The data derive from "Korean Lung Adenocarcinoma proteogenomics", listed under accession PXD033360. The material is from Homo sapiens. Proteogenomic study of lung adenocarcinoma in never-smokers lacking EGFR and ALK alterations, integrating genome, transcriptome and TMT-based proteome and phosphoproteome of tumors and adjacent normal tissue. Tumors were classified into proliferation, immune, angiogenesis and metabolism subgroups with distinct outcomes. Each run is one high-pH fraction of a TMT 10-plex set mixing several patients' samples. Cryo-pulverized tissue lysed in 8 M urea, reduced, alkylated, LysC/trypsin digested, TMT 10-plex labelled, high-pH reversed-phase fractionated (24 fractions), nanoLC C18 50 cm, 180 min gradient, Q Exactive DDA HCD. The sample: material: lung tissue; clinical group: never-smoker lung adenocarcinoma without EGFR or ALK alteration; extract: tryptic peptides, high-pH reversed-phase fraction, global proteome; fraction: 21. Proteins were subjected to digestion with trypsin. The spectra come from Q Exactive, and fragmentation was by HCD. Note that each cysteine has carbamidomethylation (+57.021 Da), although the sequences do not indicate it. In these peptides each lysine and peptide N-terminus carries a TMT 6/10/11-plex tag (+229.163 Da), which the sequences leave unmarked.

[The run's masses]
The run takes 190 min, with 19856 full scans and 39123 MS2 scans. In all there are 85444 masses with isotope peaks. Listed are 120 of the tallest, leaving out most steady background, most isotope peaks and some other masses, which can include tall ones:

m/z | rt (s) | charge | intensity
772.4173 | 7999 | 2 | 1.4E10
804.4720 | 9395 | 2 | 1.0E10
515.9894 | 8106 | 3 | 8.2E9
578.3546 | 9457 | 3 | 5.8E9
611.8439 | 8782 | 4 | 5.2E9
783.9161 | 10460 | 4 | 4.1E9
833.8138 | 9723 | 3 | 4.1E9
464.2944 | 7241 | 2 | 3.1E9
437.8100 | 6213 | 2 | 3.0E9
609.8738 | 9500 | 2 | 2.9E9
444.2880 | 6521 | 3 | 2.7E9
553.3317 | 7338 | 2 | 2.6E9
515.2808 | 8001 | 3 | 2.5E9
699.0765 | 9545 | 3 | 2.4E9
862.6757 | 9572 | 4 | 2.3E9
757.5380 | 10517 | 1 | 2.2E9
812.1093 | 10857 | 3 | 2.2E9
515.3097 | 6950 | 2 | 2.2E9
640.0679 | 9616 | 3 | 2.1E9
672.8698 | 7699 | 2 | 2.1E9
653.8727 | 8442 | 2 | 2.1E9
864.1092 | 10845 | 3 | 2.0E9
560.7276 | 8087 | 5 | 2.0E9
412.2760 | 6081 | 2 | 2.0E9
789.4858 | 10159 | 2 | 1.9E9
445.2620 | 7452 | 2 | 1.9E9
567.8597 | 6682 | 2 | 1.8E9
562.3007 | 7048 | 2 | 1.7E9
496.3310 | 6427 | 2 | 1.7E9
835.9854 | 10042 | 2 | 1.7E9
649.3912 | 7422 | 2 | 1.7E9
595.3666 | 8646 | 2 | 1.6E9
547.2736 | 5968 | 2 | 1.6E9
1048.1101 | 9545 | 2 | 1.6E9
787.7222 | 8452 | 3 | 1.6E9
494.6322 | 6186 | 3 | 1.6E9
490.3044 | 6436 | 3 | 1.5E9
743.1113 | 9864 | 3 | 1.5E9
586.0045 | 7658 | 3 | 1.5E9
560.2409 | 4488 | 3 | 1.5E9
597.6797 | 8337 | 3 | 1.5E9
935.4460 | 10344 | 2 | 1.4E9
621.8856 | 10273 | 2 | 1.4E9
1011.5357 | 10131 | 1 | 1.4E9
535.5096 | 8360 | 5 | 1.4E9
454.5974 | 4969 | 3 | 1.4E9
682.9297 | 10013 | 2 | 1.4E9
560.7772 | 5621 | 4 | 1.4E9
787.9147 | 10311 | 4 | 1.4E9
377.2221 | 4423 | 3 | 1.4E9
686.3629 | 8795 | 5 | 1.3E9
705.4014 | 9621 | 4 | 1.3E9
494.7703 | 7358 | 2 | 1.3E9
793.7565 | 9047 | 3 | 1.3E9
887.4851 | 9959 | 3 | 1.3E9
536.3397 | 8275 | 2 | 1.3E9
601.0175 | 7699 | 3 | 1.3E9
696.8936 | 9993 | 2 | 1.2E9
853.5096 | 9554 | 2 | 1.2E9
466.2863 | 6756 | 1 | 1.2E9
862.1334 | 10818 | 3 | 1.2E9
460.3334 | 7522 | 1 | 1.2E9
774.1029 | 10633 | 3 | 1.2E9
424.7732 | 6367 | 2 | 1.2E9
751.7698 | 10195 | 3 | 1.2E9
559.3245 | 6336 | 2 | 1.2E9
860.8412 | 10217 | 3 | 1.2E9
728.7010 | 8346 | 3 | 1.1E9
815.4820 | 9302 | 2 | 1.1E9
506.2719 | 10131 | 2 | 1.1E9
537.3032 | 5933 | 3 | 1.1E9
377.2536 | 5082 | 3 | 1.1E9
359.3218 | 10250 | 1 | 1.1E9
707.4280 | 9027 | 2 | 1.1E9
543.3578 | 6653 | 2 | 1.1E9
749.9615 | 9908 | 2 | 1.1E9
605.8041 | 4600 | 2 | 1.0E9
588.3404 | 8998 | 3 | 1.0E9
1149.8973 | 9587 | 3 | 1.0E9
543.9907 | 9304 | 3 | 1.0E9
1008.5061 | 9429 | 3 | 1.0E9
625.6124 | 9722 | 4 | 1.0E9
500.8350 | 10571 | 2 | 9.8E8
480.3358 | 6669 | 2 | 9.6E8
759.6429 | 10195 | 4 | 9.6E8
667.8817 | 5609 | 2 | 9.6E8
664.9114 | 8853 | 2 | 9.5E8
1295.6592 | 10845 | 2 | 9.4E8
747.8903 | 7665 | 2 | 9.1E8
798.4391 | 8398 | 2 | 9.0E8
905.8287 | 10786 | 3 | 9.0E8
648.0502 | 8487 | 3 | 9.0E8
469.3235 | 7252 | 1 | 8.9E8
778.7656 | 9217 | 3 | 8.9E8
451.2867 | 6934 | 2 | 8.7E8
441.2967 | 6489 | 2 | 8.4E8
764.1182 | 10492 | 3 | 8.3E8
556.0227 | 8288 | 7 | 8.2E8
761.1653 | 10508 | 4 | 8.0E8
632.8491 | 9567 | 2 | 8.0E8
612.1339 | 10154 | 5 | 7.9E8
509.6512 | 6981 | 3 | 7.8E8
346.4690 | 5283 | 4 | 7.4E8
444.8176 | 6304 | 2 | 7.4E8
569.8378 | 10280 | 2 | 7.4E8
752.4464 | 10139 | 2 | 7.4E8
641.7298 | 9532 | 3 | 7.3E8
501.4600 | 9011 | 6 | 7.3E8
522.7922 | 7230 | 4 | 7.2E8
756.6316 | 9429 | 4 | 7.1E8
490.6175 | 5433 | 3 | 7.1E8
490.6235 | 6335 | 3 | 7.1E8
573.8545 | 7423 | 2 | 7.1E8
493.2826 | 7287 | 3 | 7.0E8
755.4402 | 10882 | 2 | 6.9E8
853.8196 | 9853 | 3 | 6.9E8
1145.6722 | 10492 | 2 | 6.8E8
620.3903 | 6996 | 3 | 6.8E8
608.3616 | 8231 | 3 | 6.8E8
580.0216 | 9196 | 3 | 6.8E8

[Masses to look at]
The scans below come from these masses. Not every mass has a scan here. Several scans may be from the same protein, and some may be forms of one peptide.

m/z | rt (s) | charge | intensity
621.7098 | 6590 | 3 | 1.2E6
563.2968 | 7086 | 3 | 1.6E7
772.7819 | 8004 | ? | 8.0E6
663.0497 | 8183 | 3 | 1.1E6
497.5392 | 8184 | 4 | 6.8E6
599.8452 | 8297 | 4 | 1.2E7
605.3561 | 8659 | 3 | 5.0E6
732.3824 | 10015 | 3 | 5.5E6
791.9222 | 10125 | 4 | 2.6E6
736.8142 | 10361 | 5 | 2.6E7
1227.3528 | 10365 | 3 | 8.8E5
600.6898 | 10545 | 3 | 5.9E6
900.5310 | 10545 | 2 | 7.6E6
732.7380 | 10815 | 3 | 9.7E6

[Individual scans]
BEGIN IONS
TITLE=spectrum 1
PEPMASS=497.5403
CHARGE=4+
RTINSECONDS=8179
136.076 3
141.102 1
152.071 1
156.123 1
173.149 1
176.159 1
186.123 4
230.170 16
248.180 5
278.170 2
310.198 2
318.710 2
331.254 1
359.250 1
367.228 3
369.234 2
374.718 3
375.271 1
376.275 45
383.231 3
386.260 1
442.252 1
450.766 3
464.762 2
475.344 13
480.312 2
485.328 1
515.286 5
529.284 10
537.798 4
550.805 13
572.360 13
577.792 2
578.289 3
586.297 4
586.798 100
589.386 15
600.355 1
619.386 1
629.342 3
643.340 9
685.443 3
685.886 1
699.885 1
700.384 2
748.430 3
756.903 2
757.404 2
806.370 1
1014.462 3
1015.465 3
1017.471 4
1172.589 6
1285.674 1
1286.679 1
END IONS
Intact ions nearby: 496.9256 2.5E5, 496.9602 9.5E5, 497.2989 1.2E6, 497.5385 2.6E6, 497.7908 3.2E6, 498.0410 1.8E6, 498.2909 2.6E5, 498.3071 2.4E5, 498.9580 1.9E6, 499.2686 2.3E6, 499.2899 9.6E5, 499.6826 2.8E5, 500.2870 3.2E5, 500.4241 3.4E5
Suggested sequence: HLREYQ[+0.9840]DLLNVK
Chance of being right: 99%
Source protein: Vimentin (VIM, P08670) (or a close relative)
Ion assignments: 136.076 is immonium Y; 230.170 is intact tag; 310.198 is b3-NH3^2; 318.710 is b3^2; 359.250 is y1-NH3; 367.228 is b1; 374.718 is b4-NH3^2; 376.275 is y1; 383.231 is b4^2; 464.762 is b5^2; 475.344 is y2; 480.312 is b2; 529.284 is b6^2; 572.360 is y3-NH3; 577.792 is b7-H2O^2; 578.289 is b7-NH3^2; 586.798 is b7^2; 589.386 is y3; 619.386 is b3-NH3; 643.340 is b8^2; 685.443 is y4-NH3; 699.885 is b9^2; 700.384 is b9^2+i; 748.430 is b4-NH3; 756.903 is b10^2; 757.404 is b10^2+i; 1172.589 is b7; 1285.674 is b8; 1286.679 is b8+i

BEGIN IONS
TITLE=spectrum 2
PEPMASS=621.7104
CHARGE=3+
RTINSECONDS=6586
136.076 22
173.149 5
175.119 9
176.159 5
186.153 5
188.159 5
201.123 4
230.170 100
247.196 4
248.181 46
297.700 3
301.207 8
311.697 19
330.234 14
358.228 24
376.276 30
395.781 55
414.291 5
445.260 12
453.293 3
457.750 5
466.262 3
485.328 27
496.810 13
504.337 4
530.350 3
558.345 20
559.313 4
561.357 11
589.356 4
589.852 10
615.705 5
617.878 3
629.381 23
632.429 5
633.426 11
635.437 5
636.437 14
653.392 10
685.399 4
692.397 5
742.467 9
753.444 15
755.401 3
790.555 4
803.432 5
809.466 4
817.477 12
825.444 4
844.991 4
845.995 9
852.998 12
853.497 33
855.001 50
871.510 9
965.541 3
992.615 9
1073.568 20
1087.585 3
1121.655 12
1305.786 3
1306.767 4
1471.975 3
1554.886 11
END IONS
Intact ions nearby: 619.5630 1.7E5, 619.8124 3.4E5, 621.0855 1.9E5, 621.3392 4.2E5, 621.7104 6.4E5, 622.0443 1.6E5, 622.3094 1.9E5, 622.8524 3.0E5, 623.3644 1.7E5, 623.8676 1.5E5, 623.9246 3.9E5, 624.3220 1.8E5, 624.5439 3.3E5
Suggested sequence: QSLAIESDGKK
Chance of being right: 99%
Source protein: Phosphatidylcholine transfer protein (PCTP, Q9UKL6)
Ion assignments: 201.123 is internal SL; 230.170 is intact tag; 330.234 is a1; 358.228 is b1; 376.276 is y1; 395.781 is y3^2; 445.260 is b2; 453.293 is y4^2; 496.810 is y5^2; 530.350 is a3; 558.345 is b3; 615.705 is precursor-H2O^3; 617.878 is y7^2; 629.381 is b4; 653.392 is y8^2; 742.467 is b5; 753.444 is y10^2; 790.555 is y3; 853.497 is b6-H2O; 871.510 is b6; 992.615 is y5; 1073.568 is b8; 1121.655 is y6; 1305.786 is y8

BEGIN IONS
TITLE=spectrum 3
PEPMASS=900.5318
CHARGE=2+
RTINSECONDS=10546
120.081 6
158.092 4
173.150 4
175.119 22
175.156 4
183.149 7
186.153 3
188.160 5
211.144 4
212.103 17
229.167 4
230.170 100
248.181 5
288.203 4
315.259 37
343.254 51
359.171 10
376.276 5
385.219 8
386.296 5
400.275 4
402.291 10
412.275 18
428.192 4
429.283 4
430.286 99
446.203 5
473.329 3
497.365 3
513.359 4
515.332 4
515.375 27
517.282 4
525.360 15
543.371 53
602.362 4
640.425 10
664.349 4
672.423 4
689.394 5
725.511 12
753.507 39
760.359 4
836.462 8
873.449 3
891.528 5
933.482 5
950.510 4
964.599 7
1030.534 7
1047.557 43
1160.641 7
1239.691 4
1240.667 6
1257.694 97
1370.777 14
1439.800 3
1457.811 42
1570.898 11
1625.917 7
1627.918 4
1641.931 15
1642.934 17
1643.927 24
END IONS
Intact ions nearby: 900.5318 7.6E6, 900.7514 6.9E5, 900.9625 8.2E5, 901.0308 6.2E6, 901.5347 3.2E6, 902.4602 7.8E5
Suggested sequence: ISLPLPNFSSLNLR
Chance of being right: 99%
Source protein: Vimentin (VIM, P08670)
Ion assignments: 120.081 is immonium F; 158.092 is y1-NH3; 175.119 is y1; 183.149 is internal LP-CO; 211.144 is internal LP; 212.103 is internal PN; 230.170 is intact tag; 288.203 is y2; 315.259 is a1; 343.254 is b1; 359.171 is internal PNF; 385.219 is y3-NH3; 402.291 is a2; 412.275 is b2-H2O; 430.286 is b2; 446.203 is internal PNFS; 515.332 is y4; 515.375 is a3; 525.360 is b3-H2O; 543.371 is b3; 602.362 is y5; 640.425 is b4; 689.394 is y6; 725.511 is a5; 753.507 is b5; 836.462 is y7; 891.528 is precursor-H2O^2; 933.482 is y8-NH3; 950.510 is y8; 964.599 is b7; 1030.534 is y9-NH3; 1047.557 is y9; 1160.641 is y10; 1239.691 is y11-H2O; 1240.667 is y11-NH3; 1257.694 is y11; 1370.777 is y12; 1439.800 is y13-H2O; 1457.811 is y13

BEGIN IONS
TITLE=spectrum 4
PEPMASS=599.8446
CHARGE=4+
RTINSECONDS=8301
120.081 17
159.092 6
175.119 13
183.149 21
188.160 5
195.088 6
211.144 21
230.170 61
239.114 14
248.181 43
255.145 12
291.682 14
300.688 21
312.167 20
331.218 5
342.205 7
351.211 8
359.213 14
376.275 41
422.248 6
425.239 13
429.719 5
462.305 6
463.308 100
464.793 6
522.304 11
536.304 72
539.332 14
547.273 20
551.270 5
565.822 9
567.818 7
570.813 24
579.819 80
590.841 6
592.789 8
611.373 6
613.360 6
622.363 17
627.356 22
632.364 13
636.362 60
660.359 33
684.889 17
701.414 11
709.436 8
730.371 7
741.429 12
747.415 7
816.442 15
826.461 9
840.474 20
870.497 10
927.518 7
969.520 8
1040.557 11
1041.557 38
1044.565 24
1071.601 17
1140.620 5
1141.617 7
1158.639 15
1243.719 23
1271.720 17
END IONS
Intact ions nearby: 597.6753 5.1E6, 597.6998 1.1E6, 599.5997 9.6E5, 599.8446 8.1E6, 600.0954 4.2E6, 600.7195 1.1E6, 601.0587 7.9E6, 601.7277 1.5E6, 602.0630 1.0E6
Suggested sequence: LRETNLDSLPLVDTHSK
Chance of being right: 99%
Source protein: Vimentin (VIM, P08670)
Ion assignments: 183.149 is internal LP-CO; 211.144 is internal LP; 230.170 is intact tag; 239.114 is internal TH; 291.682 is y3-H2O^2; 300.688 is y3^2; 342.205 is y4-H2O^2; 351.211 is y4^2; 376.275 is y1; 422.248 is b5^2; 425.239 is internal PLVD; 463.308 is y2; 536.304 is b7^2; 570.813 is b8-H2O^2; 579.819 is b8^2; 611.373 is b3-NH3; 627.356 is b9-H2O^2; 636.362 is b9^2; 684.889 is b10^2; 701.414 is y4; 741.429 is b11^2; 816.442 is y5; 826.461 is b5-NH3; 1071.601 is b7; 1140.620 is b8-H2O; 1141.617 is b8-H2O+i; 1158.639 is b8; 1243.719 is a9; 1271.720 is b9

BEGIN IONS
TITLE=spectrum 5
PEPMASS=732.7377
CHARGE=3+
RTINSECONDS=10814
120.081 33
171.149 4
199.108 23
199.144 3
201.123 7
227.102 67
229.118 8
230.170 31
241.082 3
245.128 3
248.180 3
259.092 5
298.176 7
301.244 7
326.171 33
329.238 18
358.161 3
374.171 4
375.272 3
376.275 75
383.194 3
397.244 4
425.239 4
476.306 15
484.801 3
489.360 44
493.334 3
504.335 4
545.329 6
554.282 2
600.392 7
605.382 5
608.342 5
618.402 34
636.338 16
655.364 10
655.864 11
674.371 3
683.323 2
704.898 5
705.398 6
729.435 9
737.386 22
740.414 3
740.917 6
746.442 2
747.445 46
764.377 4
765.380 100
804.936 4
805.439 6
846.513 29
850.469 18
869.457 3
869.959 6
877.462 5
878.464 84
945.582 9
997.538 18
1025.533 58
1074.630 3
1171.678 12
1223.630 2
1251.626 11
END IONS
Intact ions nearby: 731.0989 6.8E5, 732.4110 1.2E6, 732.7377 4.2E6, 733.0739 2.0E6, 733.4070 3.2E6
Suggested sequence: VFCELFPEVVEEIK
Chance of being right: 99%
Source protein: Ubiquitin-conjugating enzyme E2 J2 (UBE2J2, Q8N2K1)
Ion assignments: 120.081 is immonium F; 171.149 is internal VV-CO; 199.108 is internal PE-CO; 199.144 is internal VV; 201.123 is internal EV-CO; 227.102 is internal PE; 229.118 is internal EV; 230.170 is intact tag; 241.082 is internal EE-H2O; 245.128 is internal FP; 259.092 is internal EE; 301.244 is a1; 326.171 is internal PEV; 329.238 is b1; 358.161 is internal VEE; 374.171 is internal FPE; 376.275 is y1; 425.239 is internal PEVV; 476.306 is b2; 489.360 is y2; 554.282 is internal PEVVE; 600.392 is y3-H2O; 608.342 is a3; 618.402 is y3; 636.338 is b3; 683.323 is internal PEVVEE; 729.435 is y4-H2O; 737.386 is a4; 747.445 is y4; 765.380 is b4; 846.513 is y5; 850.469 is a5; 878.464 is b5; 945.582 is y6; 997.538 is a6; 1025.533 is b6; 1074.630 is y7; 1171.678 is y8; 1223.630 is a8; 1251.626 is b8

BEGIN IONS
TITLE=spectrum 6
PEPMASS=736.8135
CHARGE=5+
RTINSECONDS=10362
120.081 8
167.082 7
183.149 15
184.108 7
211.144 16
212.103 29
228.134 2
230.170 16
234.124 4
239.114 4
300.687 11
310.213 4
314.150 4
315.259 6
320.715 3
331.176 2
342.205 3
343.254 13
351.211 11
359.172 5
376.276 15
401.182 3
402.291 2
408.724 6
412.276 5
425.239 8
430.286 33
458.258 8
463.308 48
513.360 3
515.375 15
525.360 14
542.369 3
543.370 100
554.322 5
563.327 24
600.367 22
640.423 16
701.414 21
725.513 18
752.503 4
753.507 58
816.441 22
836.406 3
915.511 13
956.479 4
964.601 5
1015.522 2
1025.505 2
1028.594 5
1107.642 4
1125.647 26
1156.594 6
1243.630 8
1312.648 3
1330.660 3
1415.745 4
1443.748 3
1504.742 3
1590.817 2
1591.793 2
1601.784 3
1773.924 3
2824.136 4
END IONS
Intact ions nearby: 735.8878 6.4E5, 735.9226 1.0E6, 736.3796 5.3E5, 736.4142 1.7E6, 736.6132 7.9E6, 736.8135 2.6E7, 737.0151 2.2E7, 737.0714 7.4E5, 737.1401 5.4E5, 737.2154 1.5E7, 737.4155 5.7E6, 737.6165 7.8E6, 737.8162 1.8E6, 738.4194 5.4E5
Suggested sequence: ISLPLPNFSSLNLRETN[+0.9840]LDSLPLVDTHSK
Chance of being right: 30%
Not ruled out: ISLPLPNFSSLN[+0.9840]LRETNLDSLPLVDTHSK (confidence 30%); ISLPLPNFSSLNLRETNLDSLPLVDTHSK picked at isotope +1 (confidence 20%); ISLPLPNFSSLNLR[+0.9840]ETNLDSLPLVDTHSK (confidence 10%)
Source protein: Vimentin (VIM, P08670)
Ion assignments for the first candidate: 120.081 is immonium F; 183.149 is internal LP-CO; 184.108 is internal PN-CO; 211.144 is internal LP; 212.103 is internal PN; 228.134 is internal LN; 230.170 is intact tag; 239.114 is internal TH; 300.687 is y3^2; 310.213 is internal PLV; 315.259 is a1; 342.205 is y4-H2O^2; 343.254 is b1; 351.211 is y4^2; 359.172 is internal PNF; 376.276 is y1; 402.291 is a2; 408.724 is y5^2; 412.276 is b2-H2O; 425.239 is internal PLVD; 430.286 is b2; 458.258 is y6^2; 463.308 is y2; 515.375 is a3; 525.360 is b3-H2O; 543.370 is b3; 554.322 is y8-H2O^2; 563.327 is y8^2; 600.367 is y3; 640.423 is b4; 701.414 is y4; 725.513 is a5; 753.507 is b5; 816.441 is y5; 915.511 is y6; 964.601 is b7; 1028.594 is y7; 1107.642 is y8-H2O; 1125.647 is y8; 1415.745 is y23^2

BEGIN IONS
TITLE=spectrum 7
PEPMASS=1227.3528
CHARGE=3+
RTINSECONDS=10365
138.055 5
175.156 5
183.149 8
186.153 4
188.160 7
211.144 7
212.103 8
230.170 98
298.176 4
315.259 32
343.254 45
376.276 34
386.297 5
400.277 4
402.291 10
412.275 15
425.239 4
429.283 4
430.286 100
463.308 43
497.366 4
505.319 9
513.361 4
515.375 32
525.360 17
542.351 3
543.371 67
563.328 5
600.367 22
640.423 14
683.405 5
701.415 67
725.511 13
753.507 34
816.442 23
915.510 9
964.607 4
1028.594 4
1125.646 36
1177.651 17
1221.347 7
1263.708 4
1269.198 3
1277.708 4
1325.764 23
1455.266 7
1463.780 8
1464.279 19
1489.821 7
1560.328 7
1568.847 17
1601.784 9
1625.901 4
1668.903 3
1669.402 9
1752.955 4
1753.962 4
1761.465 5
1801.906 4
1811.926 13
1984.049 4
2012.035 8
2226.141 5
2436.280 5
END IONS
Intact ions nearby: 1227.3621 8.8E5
Suggested sequence: ISLPLPNFSSLNLRETNLDSLPLVDTHSK picked at isotope +1
Chance of being right: 99%
Source protein: Vimentin (VIM, P08670)
Ion assignments: 183.149 is internal LP-CO; 211.144 is internal LP; 212.103 is internal PN; 230.170 is intact tag; 298.176 is internal SLP; 315.259 is a1; 343.254 is b1; 376.276 is y1; 402.291 is a2; 412.275 is b2-H2O; 425.239 is internal PLVD; 430.286 is b2; 463.308 is y2; 515.375 is a3; 525.360 is b3-H2O; 543.371 is b3; 563.328 is y8^2; 600.367 is y3; 640.423 is b4; 683.405 is y4-H2O; 701.415 is y4; 725.511 is a5; 753.507 is b5; 816.442 is y5; 915.510 is y6; 964.607 is b7; 1028.594 is y7; 1125.646 is y8; 1177.651 is b19^2; 1221.347 is precursor-NH3^3; 1269.198 is b21-NH3^2; 1277.708 is b21^2; 1325.764 is y10; 1455.266 is y24-NH3^2; 1463.780 is y24^2; 1464.279 is y24^2+i; 1489.821 is b25^2; 1560.328 is y26-NH3^2; 1568.847 is y26^2; 1668.903 is y28^2; 1669.402 is y28^2+i

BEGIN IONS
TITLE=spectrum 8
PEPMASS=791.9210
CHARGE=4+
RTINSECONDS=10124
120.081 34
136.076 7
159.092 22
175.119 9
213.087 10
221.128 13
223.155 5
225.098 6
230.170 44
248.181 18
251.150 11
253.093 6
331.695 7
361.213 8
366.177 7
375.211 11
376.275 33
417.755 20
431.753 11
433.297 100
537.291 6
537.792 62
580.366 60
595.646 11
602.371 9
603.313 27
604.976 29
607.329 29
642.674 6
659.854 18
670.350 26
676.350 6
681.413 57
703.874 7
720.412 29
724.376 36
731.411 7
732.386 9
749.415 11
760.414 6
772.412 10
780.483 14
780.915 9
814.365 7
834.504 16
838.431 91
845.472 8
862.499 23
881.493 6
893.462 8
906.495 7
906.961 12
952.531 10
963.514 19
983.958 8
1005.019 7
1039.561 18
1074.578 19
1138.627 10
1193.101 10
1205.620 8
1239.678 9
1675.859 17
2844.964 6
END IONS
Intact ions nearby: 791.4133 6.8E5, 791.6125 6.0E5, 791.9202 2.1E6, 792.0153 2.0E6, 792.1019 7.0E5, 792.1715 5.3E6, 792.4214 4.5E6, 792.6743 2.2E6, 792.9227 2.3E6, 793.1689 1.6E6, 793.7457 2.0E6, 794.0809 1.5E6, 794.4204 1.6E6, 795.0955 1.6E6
Suggested sequence: RFESIPDMLELDHLTVSGDVTFGK
Chance of being right: 99%
Source protein: UTP--glucose-1-phosphate uridylyltransferase (UGP2, Q16851)
Ion assignments: 120.081 is immonium F; 213.087 is internal PD; 223.155 is internal HL-CO; 225.098 is internal DH-CO; 230.170 is intact tag; 251.150 is internal HL; 253.093 is internal DH; 331.695 is b3^2; 366.177 is internal LDH; 375.211 is b4^2; 376.275 is y1; 431.753 is b5^2; 433.297 is y2; 537.792 is b7^2; 580.366 is y3; 603.313 is b8^2; 604.976 is b13^3; 642.674 is b14^3; 659.854 is b9^2; 676.350 is b15^3; 681.413 is y4; 724.376 is b10^2; 732.386 is b4-NH3; 749.415 is b4; 772.412 is b11-NH3^2; 780.483 is y5; 780.915 is b11^2; 834.504 is a5; 838.431 is b12^2; 845.472 is b5-NH3; 862.499 is b5; 906.961 is b13^2; 952.531 is y7; 1005.019 is b15-H2O^2; 1039.561 is y8; 1074.578 is b7; 1138.627 is y9; 1193.101 is b19^2; 1205.620 is b8; 1239.678 is y10; 1675.859 is b12

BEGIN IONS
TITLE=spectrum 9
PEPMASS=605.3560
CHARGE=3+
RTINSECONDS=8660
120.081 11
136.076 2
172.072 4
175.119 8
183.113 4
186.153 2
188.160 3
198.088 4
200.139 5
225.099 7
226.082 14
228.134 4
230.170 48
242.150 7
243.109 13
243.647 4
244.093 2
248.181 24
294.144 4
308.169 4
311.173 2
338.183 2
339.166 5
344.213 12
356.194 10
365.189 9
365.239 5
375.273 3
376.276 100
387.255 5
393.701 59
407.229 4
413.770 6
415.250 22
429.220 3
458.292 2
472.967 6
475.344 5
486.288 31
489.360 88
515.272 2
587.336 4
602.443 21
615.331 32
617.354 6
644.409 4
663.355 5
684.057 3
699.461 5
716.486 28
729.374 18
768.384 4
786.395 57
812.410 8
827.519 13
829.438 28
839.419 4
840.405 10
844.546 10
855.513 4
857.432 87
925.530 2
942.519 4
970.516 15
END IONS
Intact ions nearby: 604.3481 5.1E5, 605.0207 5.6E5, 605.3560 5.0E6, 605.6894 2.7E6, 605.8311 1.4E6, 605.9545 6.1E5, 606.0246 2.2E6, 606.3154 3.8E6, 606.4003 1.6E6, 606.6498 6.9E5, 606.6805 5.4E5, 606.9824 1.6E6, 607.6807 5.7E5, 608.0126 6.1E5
Suggested sequence: NAAENGAIQNLIK
Chance of being right: 99%
Source protein: Mannose-binding protein C (MBL2, P11226)
Ion assignments: 172.072 is internal NG; 200.139 is internal NL-CO; 226.082 is internal EN-H2O; 228.134 is internal NL; 230.170 is intact tag; 242.150 is internal IQ; 243.109 is internal QN; 244.093 is internal EN; 344.213 is b1; 356.194 is internal IQN; 376.276 is y1; 387.255 is a2; 415.250 is b2; 458.292 is a3; 486.288 is b3; 489.360 is y2; 587.336 is a4; 602.443 is y3; 615.331 is b4; 699.461 is y4-NH3; 716.486 is y4; 729.374 is b5; 768.384 is b6-H2O; 786.395 is b6; 827.519 is y5-NH3; 829.438 is a7; 839.419 is b7-H2O; 840.405 is b7-NH3; 844.546 is y5; 857.432 is b7; 942.519 is a8; 970.516 is b8

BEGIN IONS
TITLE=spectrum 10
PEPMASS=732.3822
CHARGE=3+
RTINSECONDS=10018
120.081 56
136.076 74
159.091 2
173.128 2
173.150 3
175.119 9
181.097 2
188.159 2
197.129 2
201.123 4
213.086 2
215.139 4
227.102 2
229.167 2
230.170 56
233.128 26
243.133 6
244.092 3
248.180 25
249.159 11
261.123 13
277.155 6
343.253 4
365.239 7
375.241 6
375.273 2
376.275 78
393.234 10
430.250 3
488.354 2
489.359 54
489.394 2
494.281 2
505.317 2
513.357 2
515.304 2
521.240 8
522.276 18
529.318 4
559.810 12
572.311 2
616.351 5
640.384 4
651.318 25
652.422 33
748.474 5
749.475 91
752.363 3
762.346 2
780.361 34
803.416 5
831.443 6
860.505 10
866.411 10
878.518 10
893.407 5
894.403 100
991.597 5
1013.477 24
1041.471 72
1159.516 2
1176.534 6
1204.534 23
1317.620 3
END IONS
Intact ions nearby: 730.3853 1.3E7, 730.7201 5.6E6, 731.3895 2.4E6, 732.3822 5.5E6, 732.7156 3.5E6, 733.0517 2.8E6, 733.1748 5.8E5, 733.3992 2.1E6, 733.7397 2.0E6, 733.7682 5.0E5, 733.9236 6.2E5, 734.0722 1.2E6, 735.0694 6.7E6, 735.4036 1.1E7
Suggested sequence: YEEENFYLEPYLK
Chance of being right: 99%
Source protein: Cytochrome b-c1 complex subunit 7 (UQCRB, P14927)
Ion assignments: 120.081 is immonium F; 136.076 is immonium Y; 215.139 is internal LE-CO; 227.102 is internal EP; 230.170 is intact tag; 233.128 is internal PY-CO; 243.133 is internal LE; 244.092 is internal EN; 249.159 is internal YL-CO; 261.123 is internal PY; 277.155 is internal YL; 365.239 is a1; 375.241 is y4^2; 376.275 is y1; 393.234 is b1; 489.359 is y2; 494.281 is a2; 522.276 is b2; 651.318 is b3; 652.422 is y3; 749.475 is y4; 752.363 is a4; 762.346 is b4-H2O; 780.361 is b4; 860.505 is y5-H2O; 866.411 is a5; 878.518 is y5; 894.403 is b5; 991.597 is y6; 1013.477 is a6; 1041.471 is b6; 1176.534 is a7; 1204.534 is b7; 1317.620 is b8

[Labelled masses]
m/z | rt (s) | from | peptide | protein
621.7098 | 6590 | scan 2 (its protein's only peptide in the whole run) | QSLAIESDGKK | PCTP (rests on one peptide)
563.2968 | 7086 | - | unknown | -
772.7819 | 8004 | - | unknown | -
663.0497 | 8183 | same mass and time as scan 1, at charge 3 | HLREYQ[+0.9840]DLLNVK | VIM (or a close relative)
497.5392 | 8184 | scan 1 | HLREYQ[+0.9840]DLLNVK | VIM (or a close relative)
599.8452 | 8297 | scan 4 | LRETNLDSLPLVDTHSK | VIM
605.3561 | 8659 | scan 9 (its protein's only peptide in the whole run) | NAAENGAIQNLIK | MBL2 (rests on one peptide)
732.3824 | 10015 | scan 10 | YEEENFYLEPYLK | UQCRB
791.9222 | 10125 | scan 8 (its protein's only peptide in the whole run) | RFESIPDMLELDHLTVSGDVTFGK | UGP2 (rests on one peptide)
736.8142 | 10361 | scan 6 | ISLPLPNFSSLNLRETN[+0.9840]LDSLPLVDTHSK (modification uncertain) | VIM
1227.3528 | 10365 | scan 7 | ISLPLPNFSSLNLRETNLDSLPLVDTHSK picked at isotope +1 | VIM
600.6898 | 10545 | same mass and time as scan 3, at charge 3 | ISLPLPNFSSLNLR | VIM
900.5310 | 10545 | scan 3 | ISLPLPNFSSLNLR | VIM
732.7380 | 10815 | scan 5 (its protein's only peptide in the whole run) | VFCELFPEVVEEIK | UBE2J2 (rests on one peptide)

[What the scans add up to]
- Scans 1, 3, 4, 6 and 7: 4 peptides of Vimentin (VIM, P08670). These scans cover residues 379-390 and 411-439 of its 466 residues. 1 of the peptides could also come from a close relative.